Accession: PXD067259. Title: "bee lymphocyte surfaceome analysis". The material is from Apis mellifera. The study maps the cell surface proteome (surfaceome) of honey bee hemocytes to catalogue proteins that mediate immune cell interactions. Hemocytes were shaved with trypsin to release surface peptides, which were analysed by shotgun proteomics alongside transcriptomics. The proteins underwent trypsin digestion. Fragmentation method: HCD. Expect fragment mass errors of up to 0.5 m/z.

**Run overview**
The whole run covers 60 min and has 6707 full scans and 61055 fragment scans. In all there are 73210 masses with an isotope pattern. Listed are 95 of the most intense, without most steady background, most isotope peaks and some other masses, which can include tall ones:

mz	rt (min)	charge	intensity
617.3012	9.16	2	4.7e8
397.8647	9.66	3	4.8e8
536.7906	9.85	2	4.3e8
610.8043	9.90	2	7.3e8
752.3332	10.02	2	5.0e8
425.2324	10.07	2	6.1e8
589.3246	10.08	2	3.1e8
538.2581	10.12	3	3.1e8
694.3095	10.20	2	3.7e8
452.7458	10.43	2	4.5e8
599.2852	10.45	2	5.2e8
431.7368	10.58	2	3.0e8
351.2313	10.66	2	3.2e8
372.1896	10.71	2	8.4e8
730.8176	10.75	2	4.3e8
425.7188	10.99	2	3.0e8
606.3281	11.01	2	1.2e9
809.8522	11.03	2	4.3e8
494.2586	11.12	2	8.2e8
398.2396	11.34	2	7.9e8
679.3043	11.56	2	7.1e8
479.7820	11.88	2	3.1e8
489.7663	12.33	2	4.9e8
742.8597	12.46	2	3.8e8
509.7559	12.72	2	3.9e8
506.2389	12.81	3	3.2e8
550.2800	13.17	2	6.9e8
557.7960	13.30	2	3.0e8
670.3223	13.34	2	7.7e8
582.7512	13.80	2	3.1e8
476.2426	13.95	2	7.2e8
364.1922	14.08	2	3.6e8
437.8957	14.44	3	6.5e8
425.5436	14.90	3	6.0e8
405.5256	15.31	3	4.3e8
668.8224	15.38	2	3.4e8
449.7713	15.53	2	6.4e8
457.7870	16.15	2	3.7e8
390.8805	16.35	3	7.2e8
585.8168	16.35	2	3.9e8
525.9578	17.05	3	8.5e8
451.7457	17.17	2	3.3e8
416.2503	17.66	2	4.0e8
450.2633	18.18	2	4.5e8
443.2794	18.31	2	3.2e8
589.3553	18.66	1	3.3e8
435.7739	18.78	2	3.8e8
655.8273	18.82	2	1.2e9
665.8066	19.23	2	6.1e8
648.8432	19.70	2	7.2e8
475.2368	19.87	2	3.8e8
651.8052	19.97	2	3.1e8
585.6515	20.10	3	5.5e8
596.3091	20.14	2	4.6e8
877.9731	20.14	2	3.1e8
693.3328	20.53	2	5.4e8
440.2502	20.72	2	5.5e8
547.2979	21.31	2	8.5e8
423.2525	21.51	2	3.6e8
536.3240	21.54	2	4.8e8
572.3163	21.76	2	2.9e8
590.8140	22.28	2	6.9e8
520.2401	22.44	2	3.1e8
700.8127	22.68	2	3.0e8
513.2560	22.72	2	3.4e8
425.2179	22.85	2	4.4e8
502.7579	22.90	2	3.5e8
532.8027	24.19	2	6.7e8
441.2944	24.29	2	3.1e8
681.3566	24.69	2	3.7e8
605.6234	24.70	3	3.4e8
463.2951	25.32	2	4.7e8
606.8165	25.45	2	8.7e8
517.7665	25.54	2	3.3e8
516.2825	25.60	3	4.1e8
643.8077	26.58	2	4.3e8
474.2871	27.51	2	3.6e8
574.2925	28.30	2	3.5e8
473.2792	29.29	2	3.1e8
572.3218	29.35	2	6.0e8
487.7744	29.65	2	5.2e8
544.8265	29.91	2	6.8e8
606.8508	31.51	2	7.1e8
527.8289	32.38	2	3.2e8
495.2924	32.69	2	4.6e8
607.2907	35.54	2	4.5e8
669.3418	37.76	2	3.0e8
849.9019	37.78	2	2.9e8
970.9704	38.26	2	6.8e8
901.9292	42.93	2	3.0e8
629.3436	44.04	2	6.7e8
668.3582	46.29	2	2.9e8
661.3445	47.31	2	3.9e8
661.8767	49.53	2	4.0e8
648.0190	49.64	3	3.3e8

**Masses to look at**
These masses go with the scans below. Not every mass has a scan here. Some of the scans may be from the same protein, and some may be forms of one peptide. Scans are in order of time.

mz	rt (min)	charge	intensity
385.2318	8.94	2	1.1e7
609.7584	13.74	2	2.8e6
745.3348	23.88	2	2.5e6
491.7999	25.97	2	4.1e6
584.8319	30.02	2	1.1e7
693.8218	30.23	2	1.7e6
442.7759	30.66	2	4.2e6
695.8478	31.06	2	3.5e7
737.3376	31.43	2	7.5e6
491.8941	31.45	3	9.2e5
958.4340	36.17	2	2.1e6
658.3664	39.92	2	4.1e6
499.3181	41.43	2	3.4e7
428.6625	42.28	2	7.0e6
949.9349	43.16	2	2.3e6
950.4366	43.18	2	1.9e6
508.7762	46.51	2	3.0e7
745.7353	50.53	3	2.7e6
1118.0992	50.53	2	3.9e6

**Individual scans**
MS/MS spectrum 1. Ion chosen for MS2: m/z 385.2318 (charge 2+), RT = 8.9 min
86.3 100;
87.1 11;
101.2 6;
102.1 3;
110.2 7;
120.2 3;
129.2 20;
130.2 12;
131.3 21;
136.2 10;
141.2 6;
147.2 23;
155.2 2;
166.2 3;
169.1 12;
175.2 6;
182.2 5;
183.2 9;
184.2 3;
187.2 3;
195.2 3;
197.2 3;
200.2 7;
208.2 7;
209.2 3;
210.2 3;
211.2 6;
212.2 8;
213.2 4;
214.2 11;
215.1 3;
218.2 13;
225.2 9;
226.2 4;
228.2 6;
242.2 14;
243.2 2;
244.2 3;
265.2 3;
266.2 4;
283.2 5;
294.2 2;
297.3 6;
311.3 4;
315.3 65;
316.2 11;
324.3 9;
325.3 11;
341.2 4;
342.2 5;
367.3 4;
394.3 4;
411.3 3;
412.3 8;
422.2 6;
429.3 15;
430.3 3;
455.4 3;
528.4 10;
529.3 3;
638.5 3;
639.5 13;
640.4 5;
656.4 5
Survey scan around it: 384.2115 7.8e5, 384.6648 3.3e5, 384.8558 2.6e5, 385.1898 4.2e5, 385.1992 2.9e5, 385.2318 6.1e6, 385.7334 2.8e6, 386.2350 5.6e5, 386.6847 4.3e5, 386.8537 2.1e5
Call: IQVNPAK
Reliability: 99%
Protein: Phosphate carrier protein, mitochondrial (PiC, A0A7M7R8K0)
Fragment assignments:
* 315.3 = y3
* 147.2 = y1
* 129.2 = y1-H2O
* 429.3 = y4
* 242.2 = b2
* 639.5 = y6-NH3
* 218.2 = y2
* 214.2 = a2
* 528.4 = y5
* 225.2 = b2-NH3
* 324.3 = b3-NH3
* 200.2 = y2-H2O
* 297.3 = y3-H2O
* 656.4 = y6
* 640.4 = y6-NH3 13C
* 341.2 = b3
* 430.3 = y4 13C
* 529.3 = y5 13C
* 455.4 = b4

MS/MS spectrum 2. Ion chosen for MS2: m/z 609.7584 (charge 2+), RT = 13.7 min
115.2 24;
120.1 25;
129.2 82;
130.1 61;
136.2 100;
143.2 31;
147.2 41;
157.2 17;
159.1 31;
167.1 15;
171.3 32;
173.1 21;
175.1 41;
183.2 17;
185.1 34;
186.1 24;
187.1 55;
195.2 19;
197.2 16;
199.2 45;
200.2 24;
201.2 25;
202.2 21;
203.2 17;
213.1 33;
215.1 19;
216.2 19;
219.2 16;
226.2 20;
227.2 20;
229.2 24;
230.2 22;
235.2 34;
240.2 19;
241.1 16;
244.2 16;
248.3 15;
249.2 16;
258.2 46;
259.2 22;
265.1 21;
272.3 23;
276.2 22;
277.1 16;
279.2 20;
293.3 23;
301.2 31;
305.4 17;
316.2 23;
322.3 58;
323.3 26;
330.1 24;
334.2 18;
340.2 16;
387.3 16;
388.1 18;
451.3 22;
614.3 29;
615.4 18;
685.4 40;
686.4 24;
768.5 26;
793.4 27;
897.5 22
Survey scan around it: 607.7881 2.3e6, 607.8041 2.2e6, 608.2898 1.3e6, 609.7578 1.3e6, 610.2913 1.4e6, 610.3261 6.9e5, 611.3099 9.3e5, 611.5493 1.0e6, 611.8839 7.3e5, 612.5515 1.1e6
Call: AGEEM[+15.9949]AYEFR
Reliability: 99%
Protein: Phosphate carrier protein, mitochondrial (PiC, A0A7M7R8K0)
Fragment assignments:
* 136.2 = imm. Y
* 129.2 = b2
* 322.3 = y2
* 258.2 = b3
* 175.1 = y1
* 685.4 = y5
* 614.3 = y4
* 120.1 = imm. F
* 686.4 = y5 13C
* 897.5 = b8
* 451.3 = y3
* 240.2 = b3-H2O
* 157.2 = y1-H2O
* 387.3 = b4

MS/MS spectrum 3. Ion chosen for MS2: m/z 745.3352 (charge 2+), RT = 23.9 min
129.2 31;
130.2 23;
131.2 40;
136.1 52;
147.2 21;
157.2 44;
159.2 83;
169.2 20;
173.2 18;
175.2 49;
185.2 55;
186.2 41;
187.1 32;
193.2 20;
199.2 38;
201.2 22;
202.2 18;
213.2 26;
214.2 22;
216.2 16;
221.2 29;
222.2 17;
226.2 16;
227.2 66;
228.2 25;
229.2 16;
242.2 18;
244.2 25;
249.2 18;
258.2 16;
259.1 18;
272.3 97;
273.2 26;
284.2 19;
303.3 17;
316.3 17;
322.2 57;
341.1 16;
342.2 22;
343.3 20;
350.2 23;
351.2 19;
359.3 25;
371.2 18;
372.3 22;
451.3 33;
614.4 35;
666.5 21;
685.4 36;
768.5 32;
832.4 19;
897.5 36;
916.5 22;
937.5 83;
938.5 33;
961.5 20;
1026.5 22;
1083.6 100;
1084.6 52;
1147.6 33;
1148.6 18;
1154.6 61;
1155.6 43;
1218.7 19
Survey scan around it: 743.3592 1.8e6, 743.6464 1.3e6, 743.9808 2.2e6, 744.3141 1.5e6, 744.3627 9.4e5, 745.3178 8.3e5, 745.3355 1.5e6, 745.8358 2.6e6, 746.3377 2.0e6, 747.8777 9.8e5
Relative to scan 2, this peptide measures about 271.15 Da heavier. Shared peaks include scan 2's y1, y2, y3, y4 and y5.
Call: SALAGEEM[+15.9949]AYEFR
Reliability: 99%
Protein: Phosphate carrier protein, mitochondrial (PiC, A0A7M7R8K0)
Fragment assignments:
* 272.3 = b3
* 159.2 = b2
* 322.2 = y2
* 136.1 = imm. Y
* 175.2 = y1
* 157.2 = y1-H2O
* 131.2 = a2
* 685.4 = y5
* 614.4 = y4
* 451.3 = y3
* 1147.6 = y9
* 244.2 = a3
* 372.3 = a5
* 666.5 = y11²⁺
* 961.5 = y7
* 343.3 = b4
* 1218.7 = y10
* 832.4 = y6
* 1148.6 = y9 13C

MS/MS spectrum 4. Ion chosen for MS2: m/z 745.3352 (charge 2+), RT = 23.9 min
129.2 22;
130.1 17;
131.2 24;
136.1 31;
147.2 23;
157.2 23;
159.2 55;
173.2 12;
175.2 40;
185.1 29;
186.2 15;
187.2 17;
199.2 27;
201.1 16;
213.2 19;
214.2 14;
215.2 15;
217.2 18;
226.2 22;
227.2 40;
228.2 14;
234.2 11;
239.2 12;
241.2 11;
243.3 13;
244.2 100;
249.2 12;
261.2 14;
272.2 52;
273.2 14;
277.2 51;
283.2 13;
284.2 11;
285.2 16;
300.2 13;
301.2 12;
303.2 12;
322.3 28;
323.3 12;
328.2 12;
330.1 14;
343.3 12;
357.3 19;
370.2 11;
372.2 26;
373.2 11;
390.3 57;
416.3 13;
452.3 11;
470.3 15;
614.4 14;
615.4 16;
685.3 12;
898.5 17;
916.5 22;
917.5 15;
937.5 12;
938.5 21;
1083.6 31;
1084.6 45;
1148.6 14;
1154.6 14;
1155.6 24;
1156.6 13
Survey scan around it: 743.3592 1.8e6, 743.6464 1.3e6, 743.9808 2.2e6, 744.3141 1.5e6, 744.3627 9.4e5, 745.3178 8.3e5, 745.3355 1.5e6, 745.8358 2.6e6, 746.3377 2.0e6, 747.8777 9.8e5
The same precursor as scan 3 and at about the same time. The peaks in common include that scan's b2, b3, b4, y1, y2, y4 and y5.
Call: SALAGEEM[+15.9949]AYEFR
Reliability: 99%
Protein: Phosphate carrier protein, mitochondrial (PiC, A0A7M7R8K0)
Fragment assignments:
* 244.2 = a3
* 159.2 = b2
* 272.2 = b3
* 175.2 = y1
* 136.1 = imm. Y
* 322.3 = y2
* 372.2 = a5
* 131.2 = a2
* 157.2 = y1-H2O
* 614.4 = y4
* 343.3 = b4
* 685.3 = y5

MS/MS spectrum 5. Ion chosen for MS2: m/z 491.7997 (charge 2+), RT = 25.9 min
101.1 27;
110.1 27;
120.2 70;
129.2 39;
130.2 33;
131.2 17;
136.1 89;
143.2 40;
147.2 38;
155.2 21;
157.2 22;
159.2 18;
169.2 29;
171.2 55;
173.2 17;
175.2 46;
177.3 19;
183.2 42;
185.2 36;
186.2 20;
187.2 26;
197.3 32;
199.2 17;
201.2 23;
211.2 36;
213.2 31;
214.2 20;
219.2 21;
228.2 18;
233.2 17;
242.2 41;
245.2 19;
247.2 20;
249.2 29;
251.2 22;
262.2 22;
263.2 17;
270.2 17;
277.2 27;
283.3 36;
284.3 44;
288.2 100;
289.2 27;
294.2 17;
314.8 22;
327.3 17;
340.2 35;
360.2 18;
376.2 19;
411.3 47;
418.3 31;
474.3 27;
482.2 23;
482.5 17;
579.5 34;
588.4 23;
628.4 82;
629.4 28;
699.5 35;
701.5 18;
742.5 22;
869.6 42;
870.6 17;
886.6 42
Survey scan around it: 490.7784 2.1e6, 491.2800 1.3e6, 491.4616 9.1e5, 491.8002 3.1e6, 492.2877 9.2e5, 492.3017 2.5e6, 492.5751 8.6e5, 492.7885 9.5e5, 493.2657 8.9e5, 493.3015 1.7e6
Call: IGLAPLEAAK
Reliability: 99%
Protein: Phosphate carrier protein, mitochondrial (PiC, A0A7M7R8K0)
Fragment assignments:
* 628.4 = y6
* 171.2 = b2
* 284.3 = b3
* 869.6 = y9
* 143.2 = a2
* 129.2 = y1-H2O
* 147.2 = y1
* 699.5 = y7
* 418.3 = y4
* 629.4 = y6 13C
* 289.2 = y3
* 201.2 = y2-NH3
* 314.8 = y6²⁺
* 327.3 = a4
* 870.6 = y9 13C

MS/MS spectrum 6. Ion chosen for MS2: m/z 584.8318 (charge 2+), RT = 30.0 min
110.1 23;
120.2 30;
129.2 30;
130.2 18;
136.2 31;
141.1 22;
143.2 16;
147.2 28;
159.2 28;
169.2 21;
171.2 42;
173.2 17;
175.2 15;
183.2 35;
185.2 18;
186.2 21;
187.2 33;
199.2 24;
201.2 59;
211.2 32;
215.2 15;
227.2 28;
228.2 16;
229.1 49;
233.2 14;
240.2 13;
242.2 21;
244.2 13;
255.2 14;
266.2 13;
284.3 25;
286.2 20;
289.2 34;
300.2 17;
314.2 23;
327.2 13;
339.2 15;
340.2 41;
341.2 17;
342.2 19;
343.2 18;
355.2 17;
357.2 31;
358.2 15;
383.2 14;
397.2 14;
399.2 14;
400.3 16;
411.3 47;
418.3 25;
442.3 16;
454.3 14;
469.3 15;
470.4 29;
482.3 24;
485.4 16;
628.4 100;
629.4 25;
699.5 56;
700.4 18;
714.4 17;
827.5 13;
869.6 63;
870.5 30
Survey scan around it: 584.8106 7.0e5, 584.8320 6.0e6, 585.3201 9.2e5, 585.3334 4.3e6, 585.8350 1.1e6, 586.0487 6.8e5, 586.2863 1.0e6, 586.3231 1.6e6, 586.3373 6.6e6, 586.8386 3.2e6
Compared with scan 5, the neutral mass is about 186.06 Da heavier. The peaks in common include that scan's y1, y3, y4, y6, y7 and y9. Moved by the same mass: scan 5's b2 to 357.2 (b4 here), b3 to 470.4 (b5 here).
Call: ADIGLAPLEAAK
Reliability: 99%
Protein: Phosphate carrier protein, mitochondrial (PiC, A0A7M7R8K0)
Fragment assignments:
* 628.4 = y6
* 869.6 = y9
* 699.5 = y7
* 289.2 = y3
* 187.2 = b2
* 357.2 = b4
* 870.5 = y9 13C
* 470.4 = b5
* 159.2 = a2
* 147.2 = y1
* 418.3 = y4
* 629.4 = y6 13C
* 169.2 = b2-H2O
* 700.4 = y7 13C
* 300.2 = b3
* 400.3 = y4-H2O
* 442.3 = a5
* 339.2 = b4-H2O

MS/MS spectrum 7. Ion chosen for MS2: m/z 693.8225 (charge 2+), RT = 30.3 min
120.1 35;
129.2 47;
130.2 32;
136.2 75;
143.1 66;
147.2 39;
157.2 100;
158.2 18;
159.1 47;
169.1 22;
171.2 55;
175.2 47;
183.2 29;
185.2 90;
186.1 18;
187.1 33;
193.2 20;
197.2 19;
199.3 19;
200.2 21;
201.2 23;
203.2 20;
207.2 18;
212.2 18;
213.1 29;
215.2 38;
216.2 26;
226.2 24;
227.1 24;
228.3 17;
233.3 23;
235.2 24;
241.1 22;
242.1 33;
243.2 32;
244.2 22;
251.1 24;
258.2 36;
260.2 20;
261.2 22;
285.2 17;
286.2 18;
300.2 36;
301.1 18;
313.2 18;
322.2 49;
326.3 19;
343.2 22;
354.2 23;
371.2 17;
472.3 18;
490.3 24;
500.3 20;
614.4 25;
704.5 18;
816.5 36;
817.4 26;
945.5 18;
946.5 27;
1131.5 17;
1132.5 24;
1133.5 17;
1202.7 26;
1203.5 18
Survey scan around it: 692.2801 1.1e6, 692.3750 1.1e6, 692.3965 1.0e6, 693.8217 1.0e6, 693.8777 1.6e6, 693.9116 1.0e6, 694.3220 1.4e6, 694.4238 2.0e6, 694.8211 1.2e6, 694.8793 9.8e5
Against scan 3, this peptide measures about 103.03 Da lighter. Shared peaks include that scan's y1, y2 and y4.
Call: ALAGEEMAYEFR
Reliability: 99%
Protein: Phosphate carrier protein, mitochondrial (PiC, A0A7M7R8K0)
Fragment assignments:
* 157.2 = a2
* 185.2 = b2
* 136.2 = imm. Y
* 322.2 = y2
* 175.2 = y1
* 816.5 = y6
* 120.1 = imm. F
* 1202.7 = y10
* 614.4 = y4
* 945.5 = y7
* 313.2 = b4
* 1203.5 = y10 13C
* 1131.5 = y9
* 285.2 = a4

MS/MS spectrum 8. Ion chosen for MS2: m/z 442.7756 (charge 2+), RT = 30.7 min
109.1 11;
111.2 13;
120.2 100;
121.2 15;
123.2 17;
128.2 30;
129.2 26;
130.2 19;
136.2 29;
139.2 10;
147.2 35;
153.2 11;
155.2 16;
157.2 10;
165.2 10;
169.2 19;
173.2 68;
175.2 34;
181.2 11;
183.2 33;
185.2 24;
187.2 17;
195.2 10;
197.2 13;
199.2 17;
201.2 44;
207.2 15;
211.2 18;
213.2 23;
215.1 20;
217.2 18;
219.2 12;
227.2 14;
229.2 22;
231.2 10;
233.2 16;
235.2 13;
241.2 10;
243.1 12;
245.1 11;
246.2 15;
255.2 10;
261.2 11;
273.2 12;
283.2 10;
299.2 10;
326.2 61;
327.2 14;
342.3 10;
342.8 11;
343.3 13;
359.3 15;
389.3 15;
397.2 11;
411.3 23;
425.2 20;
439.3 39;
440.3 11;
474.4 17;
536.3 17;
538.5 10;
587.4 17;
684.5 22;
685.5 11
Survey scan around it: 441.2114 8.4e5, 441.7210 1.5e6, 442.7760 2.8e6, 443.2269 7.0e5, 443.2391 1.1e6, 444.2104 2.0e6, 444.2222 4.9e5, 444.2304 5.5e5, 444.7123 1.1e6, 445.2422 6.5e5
Call: VTPLDLVK
Reliability: 85%
Competing matches: SIPIDLVK - 10%
Protein: Phosphate carrier protein, mitochondrial (PiC, A0A7M7R8K0)
Fragment assignments under the best match:
* 173.2 = a2
* 201.2 = b2
* 147.2 = y1
* 183.2 = b2-H2O
* 411.3 = b4
* 684.5 = y6
* 474.4 = y4
* 587.4 = y5
* 359.3 = y3
* 246.2 = y2
* 685.5 = y6 13C
* 342.3 = y3-NH3

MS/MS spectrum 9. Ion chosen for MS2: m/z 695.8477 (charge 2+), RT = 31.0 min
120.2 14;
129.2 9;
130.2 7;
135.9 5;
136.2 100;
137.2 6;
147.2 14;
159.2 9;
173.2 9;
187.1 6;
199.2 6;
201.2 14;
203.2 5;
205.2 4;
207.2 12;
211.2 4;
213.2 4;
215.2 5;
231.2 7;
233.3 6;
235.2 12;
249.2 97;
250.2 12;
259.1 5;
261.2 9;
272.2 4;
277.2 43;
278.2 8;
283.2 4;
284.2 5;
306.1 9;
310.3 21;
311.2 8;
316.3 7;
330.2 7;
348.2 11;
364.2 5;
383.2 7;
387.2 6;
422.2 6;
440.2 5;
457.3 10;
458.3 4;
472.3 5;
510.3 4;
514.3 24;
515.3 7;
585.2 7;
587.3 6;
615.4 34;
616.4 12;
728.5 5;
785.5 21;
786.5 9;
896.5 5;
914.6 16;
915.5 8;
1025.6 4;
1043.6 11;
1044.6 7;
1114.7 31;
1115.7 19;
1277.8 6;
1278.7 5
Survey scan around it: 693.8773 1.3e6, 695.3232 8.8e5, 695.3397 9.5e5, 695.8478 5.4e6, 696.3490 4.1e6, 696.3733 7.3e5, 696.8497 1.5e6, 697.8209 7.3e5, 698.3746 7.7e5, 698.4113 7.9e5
Call: IYAEEGITGFYK
Reliability: 99%
Protein: Phosphate carrier protein, mitochondrial (PiC, A0A7M7R8K0)
Fragment assignments:
* 136.2 = imm. Y
* 249.2 = a2
* 277.2 = b2
* 615.4 = y5
* 1114.7 = y10
* 514.3 = y4
* 785.5 = y7
* 310.3 = y2
* 1115.7 = y10 13C
* 914.6 = y8
* 147.2 = y1
* 120.2 = imm. F
* 616.4 = y5 13C
* 348.2 = b3
* 1043.6 = y9
* 457.3 = y3
* 129.2 = y1-H2O
* 786.5 = y7 13C
* 915.5 = y8 13C
* 330.2 = b3-H2O
* 1044.6 = y9 13C
* 515.3 = y4 13C
* 1277.8 = y11
* 259.1 = b2-H2O
* 1278.7 = y11 13C
* 728.5 = y6
* 896.5 = y8-H2O
* 440.2 = y3-NH3
* 1025.6 = y9-H2O

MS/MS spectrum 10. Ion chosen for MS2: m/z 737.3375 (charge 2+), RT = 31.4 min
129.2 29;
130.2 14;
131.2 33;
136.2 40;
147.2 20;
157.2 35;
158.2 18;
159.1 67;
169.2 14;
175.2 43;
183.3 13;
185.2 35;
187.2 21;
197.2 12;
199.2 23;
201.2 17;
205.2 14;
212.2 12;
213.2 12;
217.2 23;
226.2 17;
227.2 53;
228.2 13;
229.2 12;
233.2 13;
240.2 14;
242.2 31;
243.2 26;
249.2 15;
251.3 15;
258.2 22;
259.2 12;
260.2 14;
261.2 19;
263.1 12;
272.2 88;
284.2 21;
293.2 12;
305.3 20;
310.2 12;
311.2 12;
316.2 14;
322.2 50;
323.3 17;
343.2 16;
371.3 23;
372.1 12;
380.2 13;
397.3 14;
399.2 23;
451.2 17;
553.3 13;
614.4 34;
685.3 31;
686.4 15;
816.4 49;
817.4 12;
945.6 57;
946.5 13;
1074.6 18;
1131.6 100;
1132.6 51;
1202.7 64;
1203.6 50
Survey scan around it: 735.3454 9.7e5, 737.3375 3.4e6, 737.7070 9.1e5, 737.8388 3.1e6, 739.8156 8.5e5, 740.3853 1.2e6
Against scan 3, the neutral mass is about 16.00 Da lighter. The peaks in common include that scan's b2, b3, b4, y1, y2, y3, y4 and y5. Shifted by that mass: scan 3's y6 to 816.4, y7 to 945.6, y9 to 1131.6, y10 to 1202.7.
Call: SALAGEEMAYEFR
Reliability: 99%
Protein: Phosphate carrier protein, mitochondrial (PiC, A0A7M7R8K0)
Fragment assignments:
* 1131.6 = y9
* 272.2 = b3
* 159.1 = b2
* 1202.7 = y10
* 945.6 = y7
* 1132.6 = y9 13C
* 322.2 = y2
* 1203.6 = y10 13C
* 816.4 = y6
* 175.2 = y1
* 136.2 = imm. Y
* 157.2 = y1-H2O
* 614.4 = y4
* 131.2 = a2
* 685.3 = y5
* 305.3 = y2-NH3
* 1074.6 = y8
* 451.2 = y3
* 343.2 = b4
* 686.4 = y5 13C
* 946.5 = y7 13C
* 817.4 = y6 13C

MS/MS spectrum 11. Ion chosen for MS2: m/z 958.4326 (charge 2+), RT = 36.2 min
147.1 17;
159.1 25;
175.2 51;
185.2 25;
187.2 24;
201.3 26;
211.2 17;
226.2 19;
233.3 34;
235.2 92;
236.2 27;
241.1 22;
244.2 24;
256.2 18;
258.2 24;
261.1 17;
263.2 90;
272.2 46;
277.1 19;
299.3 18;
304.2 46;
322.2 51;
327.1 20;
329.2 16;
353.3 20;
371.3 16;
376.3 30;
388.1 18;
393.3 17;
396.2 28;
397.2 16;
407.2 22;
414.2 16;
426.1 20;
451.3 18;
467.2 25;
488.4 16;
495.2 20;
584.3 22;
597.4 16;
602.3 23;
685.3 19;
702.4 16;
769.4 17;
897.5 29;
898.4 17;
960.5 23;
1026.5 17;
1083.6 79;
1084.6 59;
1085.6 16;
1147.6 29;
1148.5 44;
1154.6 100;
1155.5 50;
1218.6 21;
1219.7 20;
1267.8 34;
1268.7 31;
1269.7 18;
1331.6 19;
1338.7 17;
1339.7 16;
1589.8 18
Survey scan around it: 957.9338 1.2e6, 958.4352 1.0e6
Call: VYYSALAGEEM[+15.9949]AYEFR isolated at M+1
Reliability: 99%
Protein: Phosphate carrier protein, mitochondrial (PiC, A0A7M7R8K0)
Fragment assignments:
* 235.2 = a2
* 263.2 = b2
* 1083.6 = b10
* 1084.6 = b10 13C
* 322.2 = y2
* 175.2 = y1
* 304.2 = y2-H2O
* 1147.6 = y9
* 584.3 = b5
* 1218.6 = y10
* 426.1 = b3
* 1219.7 = y10 13C
* 495.2 = b4-H2O
* 685.3 = y5
* 1331.6 = y11
* 451.3 = y3
* 597.4 = y4-NH3

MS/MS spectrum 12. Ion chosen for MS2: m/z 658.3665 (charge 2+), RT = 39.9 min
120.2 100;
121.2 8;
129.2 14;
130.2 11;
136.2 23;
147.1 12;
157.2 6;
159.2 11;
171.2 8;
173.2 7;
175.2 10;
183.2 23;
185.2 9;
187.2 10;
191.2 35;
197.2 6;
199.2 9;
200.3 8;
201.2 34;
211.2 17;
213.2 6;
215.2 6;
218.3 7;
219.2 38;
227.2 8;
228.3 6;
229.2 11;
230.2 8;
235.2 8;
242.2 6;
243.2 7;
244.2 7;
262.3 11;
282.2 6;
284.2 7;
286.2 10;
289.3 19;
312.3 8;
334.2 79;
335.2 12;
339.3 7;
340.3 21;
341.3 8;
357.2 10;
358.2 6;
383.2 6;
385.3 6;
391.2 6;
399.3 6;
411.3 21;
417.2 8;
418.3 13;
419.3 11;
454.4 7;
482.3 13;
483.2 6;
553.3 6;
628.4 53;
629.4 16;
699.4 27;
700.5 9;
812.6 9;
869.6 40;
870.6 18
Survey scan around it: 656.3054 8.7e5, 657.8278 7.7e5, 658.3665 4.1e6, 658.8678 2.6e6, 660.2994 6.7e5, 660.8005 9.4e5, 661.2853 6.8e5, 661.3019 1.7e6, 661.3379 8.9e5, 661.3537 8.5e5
Against scan 6, this peptide measures about 147.07 Da heavier. Recurring here: that scan's y1, y3, y4, y6, y7 and y9. Shifted by that mass: that scan's b2 to 334.2 (b3 here).
Call: FADIGLAPLEAAK
Reliability: 99%
Protein: Phosphate carrier protein, mitochondrial (PiC, A0A7M7R8K0)
Fragment assignments:
* 334.2 = b3
* 628.4 = y6
* 869.6 = y9
* 219.2 = b2
* 191.2 = a2
* 201.2 = b2-H2O or y2-NH3
* 699.4 = y7
* 289.3 = y3
* 870.6 = y9 13C
* 629.4 = y6 13C
* 129.2 = y1-H2O
* 418.3 = y4
* 147.1 = y1
* 700.5 = y7 13C
* 812.6 = y8
* 218.3 = y2

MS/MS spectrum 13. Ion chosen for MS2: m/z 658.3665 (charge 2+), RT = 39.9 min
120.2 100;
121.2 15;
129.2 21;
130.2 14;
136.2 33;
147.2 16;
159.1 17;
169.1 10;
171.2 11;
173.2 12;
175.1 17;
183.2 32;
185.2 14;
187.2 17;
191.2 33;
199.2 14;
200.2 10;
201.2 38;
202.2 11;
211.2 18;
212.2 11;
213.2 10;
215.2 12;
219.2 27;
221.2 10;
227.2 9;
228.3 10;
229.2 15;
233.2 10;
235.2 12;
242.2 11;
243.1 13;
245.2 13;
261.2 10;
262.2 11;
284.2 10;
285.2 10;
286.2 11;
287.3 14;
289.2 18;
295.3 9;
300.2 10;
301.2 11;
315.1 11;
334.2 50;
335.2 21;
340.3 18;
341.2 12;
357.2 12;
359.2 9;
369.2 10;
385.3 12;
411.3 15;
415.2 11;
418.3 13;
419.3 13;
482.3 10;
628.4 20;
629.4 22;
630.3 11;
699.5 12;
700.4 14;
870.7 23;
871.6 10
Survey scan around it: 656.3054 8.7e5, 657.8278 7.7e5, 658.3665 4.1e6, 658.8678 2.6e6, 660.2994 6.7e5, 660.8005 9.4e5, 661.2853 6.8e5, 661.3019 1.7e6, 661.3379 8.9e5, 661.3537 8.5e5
Same precursor as scan 12 and at about the same time. Recurring here: scan 12's b2, b3, y1, y3, y4, y6 and y7.
Call: FADIGLAPLEAAK
Reliability: 99%
Protein: Phosphate carrier protein, mitochondrial (PiC, A0A7M7R8K0)
Fragment assignments:
* 334.2 = b3
* 201.2 = b2-H2O or y2-NH3
* 191.2 = a2
* 219.2 = b2
* 129.2 = y1-H2O
* 628.4 = y6
* 289.2 = y3
* 147.2 = y1
* 418.3 = y4
* 419.3 = a4
* 699.5 = y7

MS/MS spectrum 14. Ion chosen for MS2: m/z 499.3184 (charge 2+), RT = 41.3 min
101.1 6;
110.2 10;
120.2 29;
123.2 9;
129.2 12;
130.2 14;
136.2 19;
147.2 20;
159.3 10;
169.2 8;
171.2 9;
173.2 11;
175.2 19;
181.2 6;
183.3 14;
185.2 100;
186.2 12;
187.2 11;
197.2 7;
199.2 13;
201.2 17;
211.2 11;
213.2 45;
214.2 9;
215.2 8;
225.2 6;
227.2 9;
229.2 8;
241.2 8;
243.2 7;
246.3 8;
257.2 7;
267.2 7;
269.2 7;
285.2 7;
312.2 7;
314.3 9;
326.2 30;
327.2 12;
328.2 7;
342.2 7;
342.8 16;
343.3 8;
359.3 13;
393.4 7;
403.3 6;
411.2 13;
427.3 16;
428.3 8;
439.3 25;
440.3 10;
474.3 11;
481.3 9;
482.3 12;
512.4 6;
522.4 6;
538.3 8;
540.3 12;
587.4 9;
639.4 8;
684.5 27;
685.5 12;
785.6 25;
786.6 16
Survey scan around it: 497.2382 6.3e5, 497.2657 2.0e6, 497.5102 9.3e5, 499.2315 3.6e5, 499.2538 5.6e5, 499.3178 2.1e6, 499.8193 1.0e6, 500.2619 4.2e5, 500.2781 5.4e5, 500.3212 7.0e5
Against scan 8, the neutral mass is about 113.09 Da heavier. Shared peaks include that scan's y1, y2, y3, y4, y5 and y6. Shifted by that mass: scan 8's b2 to 314.3 (b3 here).
Call: LVTPLDLVK
Reliability: 99%
Protein: Phosphate carrier protein, mitochondrial (PiC, A0A7M7R8K0)
Fragment assignments:
* 185.2 = a2
* 213.2 = b2
* 684.5 = y6
* 785.6 = y7
* 147.2 = y1
* 342.8 = y6²⁺
* 786.6 = y7 13C
* 130.2 = y1-NH3
* 359.3 = y3
* 411.2 = b4
* 129.2 = y1-H2O
* 685.5 = y6 13C
* 474.3 = y4
* 314.3 = b3
* 587.4 = y5
* 229.2 = y2-NH3
* 639.4 = b6
* 246.3 = y2
* 342.2 = y3-NH3
* 285.2 = y5-H2O²⁺

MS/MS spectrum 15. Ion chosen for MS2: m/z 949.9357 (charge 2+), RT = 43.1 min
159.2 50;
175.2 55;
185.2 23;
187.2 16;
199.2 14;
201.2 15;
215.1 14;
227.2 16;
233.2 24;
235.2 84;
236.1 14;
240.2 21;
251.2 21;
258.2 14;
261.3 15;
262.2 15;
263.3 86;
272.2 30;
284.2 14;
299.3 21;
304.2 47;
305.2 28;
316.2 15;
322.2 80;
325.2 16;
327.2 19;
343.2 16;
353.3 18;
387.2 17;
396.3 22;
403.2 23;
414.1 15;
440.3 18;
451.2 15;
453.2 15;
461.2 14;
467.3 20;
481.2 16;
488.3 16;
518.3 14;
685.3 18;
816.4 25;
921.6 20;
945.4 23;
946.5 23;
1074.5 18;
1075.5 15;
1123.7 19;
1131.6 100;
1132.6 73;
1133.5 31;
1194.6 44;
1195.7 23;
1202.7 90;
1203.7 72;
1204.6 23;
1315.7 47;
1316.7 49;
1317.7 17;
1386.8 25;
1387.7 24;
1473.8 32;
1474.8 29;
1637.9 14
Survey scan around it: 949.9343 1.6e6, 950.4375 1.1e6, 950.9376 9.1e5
Relative to scan 10, this peptide measures about 425.20 Da heavier. Recurring here: scan 10's y2, y3, y5, y6, y7, y8, y9 and y10.
Call: VYYSALAGEEMAYEFR
Reliability: 99%
Protein: Phosphate carrier protein, mitochondrial (PiC, A0A7M7R8K0)
Fragment assignments:
* 1131.6 = y9
* 1202.7 = y10
* 263.3 = b2
* 235.2 = a2
* 322.2 = y2
* 1132.6 = y9 13C
* 1203.7 = y10 13C
* 175.2 = y1
* 304.2 = y2-H2O
* 1315.7 = y11
* 1473.8 = y13
* 1474.8 = y13 13C
* 1386.8 = y12
* 816.4 = y6
* 1387.7 = y12 13C
* 945.4 = y7
* 1074.5 = y8
* 685.3 = y5
* 1075.5 = y8 13C
* 451.2 = y3

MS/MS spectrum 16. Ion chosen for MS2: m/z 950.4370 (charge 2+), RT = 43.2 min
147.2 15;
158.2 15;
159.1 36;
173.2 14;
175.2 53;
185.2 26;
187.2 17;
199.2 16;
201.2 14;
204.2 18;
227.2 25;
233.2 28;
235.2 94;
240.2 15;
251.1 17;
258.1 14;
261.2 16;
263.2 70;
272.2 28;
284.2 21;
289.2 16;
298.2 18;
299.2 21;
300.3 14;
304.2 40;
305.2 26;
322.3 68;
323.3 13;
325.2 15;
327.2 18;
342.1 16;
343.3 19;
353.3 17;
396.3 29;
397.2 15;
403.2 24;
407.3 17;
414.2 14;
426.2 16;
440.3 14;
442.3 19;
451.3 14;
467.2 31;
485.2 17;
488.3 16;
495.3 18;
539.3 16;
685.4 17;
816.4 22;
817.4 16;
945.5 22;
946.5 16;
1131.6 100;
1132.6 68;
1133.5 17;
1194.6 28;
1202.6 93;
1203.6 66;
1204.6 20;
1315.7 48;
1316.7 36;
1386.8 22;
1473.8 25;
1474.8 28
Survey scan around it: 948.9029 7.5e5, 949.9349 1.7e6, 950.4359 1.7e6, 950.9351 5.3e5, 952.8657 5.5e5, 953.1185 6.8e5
Call: VYYSALAGEEMAYEFR isolated at M+1
Reliability: 99%
Protein: Phosphate carrier protein, mitochondrial (PiC, A0A7M7R8K0)
Fragment assignments:
* 1131.6 = y9
* 235.2 = a2
* 1202.6 = y10
* 263.2 = b2
* 322.3 = y2
* 1132.6 = y9 13C
* 1203.6 = y10 13C
* 175.2 = y1
* 1315.7 = y11
* 304.2 = y2-H2O
* 1316.7 = y11 13C
* 1474.8 = y13 13C
* 1473.8 = y13
* 816.4 = y6
* 945.5 = y7
* 1386.8 = y12
* 495.3 = b4-H2O
* 485.2 = a4
* 685.4 = y5
* 946.5 = y7 13C
* 426.2 = b3
* 158.2 = y1-NH3
* 451.3 = y3

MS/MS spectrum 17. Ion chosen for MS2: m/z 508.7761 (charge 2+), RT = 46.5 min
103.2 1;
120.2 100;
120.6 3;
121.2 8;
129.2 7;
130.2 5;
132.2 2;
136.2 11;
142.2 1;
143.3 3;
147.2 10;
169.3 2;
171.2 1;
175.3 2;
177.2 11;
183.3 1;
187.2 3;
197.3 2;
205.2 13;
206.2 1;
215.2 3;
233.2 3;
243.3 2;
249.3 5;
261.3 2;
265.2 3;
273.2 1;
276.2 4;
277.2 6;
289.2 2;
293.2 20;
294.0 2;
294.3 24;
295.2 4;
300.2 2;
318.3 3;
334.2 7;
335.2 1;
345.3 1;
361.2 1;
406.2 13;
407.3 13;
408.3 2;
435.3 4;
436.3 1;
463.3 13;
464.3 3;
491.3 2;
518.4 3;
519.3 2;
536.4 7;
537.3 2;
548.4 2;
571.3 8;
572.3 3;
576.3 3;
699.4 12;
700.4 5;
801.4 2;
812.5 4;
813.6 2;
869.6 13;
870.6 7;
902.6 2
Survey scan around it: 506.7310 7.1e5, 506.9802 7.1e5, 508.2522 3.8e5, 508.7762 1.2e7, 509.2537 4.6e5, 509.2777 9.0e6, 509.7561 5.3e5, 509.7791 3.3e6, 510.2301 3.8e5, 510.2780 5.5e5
Call: FGLYEIFK
Reliability: 99%
Protein: Phosphate carrier protein, mitochondrial (PiC, A0A7M7R8K0)
Fragment assignments:
* 294.3 = y2
* 463.3 = b4-H2O
* 205.2 = b2
* 869.6 = y7
* 407.3 = y3
* 699.4 = y5
* 177.2 = a2
* 136.2 = imm. Y
* 147.2 = y1
* 129.2 = y1-H2O
* 536.4 = y4
* 277.2 = y2-NH3
* 700.4 = y5 13C
* 812.5 = y6
* 276.2 = y2-H2O
* 187.2 = b2-H2O
* 464.3 = b4-H2O 13C
* 518.4 = y4-H2O
* 318.3 = b3
* 408.3 = y3 13C
* 537.3 = y4 13C
* 813.6 = y6 13C

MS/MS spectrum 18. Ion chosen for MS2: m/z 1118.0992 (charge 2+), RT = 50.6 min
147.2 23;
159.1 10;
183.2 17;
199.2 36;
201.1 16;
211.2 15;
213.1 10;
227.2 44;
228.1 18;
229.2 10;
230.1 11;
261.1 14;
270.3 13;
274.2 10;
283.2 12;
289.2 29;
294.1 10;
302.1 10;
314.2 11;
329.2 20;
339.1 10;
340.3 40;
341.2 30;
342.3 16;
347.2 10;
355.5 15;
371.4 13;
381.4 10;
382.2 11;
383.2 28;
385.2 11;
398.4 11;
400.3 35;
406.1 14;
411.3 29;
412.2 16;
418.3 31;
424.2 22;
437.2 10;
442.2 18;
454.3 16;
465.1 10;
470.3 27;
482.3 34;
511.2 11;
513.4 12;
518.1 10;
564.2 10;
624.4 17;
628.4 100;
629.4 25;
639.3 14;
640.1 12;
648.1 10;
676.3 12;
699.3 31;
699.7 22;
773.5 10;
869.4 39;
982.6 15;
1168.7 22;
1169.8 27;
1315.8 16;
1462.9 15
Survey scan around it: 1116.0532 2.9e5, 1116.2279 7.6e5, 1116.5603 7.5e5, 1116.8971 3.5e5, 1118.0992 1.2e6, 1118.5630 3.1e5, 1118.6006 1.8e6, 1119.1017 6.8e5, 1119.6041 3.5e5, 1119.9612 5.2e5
Against scan 12, this peptide measures about 919.47 Da heavier. The peaks in common include scan 12's y1, y3, y4, y6, y7 and y9.
Call: LISSATAEFFADIGLAPLEAAK
Reliability: 99%
Protein: Phosphate carrier protein, mitochondrial (PiC, A0A7M7R8K0)
Fragment assignments:
* 628.4 = y6
* 227.2 = b2
* 869.4 = y9
* 199.2 = a2
* 400.3 = y4-H2O
* 418.3 = y4
* 699.3 = y7
* 289.2 = y3
* 383.2 = b4-H2O
* 629.4 = y6 13C
* 147.2 = y1
* 1168.7 = y12
* 454.3 = b5-H2O
* 1315.8 = y13
* 1462.9 = y14
* 982.6 = y10
* 513.4 = y5-H2O
* 314.2 = b3
* 773.5 = b8

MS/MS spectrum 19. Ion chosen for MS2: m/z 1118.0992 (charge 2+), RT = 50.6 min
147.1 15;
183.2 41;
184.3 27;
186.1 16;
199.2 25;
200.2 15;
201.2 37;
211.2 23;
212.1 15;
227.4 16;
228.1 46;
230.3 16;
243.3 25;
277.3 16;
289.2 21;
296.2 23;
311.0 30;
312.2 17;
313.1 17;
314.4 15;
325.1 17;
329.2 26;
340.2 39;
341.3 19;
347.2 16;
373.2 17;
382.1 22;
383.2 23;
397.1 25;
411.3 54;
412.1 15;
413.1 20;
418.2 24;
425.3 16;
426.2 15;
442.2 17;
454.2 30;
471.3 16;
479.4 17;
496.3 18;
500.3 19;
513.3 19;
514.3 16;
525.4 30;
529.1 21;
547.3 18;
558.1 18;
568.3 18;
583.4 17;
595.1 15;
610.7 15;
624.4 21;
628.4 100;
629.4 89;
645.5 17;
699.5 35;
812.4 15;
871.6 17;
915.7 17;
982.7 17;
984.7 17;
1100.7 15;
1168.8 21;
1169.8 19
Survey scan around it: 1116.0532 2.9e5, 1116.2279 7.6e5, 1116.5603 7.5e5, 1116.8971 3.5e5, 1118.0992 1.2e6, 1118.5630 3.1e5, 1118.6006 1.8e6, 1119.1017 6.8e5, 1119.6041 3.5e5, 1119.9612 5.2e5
Same precursor as scan 18 and at about the same time. Recurring here: scan 18's b3, y1, y3, y4, y6, y7, y10 and y12.
Call: LISSATAEFFADIGLAPLEAAK
Reliability: 90%
Protein: Phosphate carrier protein, mitochondrial (PiC, A0A7M7R8K0)
Fragment assignments:
* 628.4 = y6
* 201.2 = y2-NH3
* 699.5 = y7
* 199.2 = a2
* 418.2 = y4
* 383.2 = b4-H2O
* 296.2 = b3-H2O
* 1168.8 = y12
* 289.2 = y3
* 1169.8 = y12 13C
* 982.7 = y10
* 314.4 = b3
* 812.4 = y8
* 147.1 = y1

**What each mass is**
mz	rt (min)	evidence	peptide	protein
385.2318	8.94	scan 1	IQVNPAK	PiC
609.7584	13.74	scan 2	AGEEM[+15.9949]AYEFR	PiC
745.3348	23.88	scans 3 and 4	SALAGEEM[+15.9949]AYEFR	PiC
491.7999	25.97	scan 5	IGLAPLEAAK	PiC
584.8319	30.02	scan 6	ADIGLAPLEAAK	PiC
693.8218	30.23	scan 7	ALAGEEMAYEFR	PiC
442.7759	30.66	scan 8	VTPLDLVK	PiC
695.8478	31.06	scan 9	IYAEEGITGFYK	PiC
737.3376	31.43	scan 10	SALAGEEMAYEFR	PiC
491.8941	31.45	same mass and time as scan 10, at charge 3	SALAGEEMAYEFR	PiC
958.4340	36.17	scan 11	VYYSALAGEEM[+15.9949]AYEFR isolated at M+1	PiC
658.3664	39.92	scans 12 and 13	FADIGLAPLEAAK	PiC
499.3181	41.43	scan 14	LVTPLDLVK	PiC
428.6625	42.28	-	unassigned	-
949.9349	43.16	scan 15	VYYSALAGEEMAYEFR	PiC
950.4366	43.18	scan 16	VYYSALAGEEMAYEFR isolated at M+1	PiC
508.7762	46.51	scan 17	FGLYEIFK	PiC
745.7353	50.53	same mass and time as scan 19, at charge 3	LISSATAEFFADIGLAPLEAAK	PiC
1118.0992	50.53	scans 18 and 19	LISSATAEFFADIGLAPLEAAK	PiC

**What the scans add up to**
- Scans 1, 2, 3, 4, 5, 6, 7, 8, 9, 10, 11, 12, 13, 14, 15, 16, 17, 18 and 19: 13 peptides of Phosphate carrier protein, mitochondrial (PiC, A0A7M7R8K0). These scans cover residues 75-83, 86-92, 131-154, 159-180 and 200-211 of its 354 residues.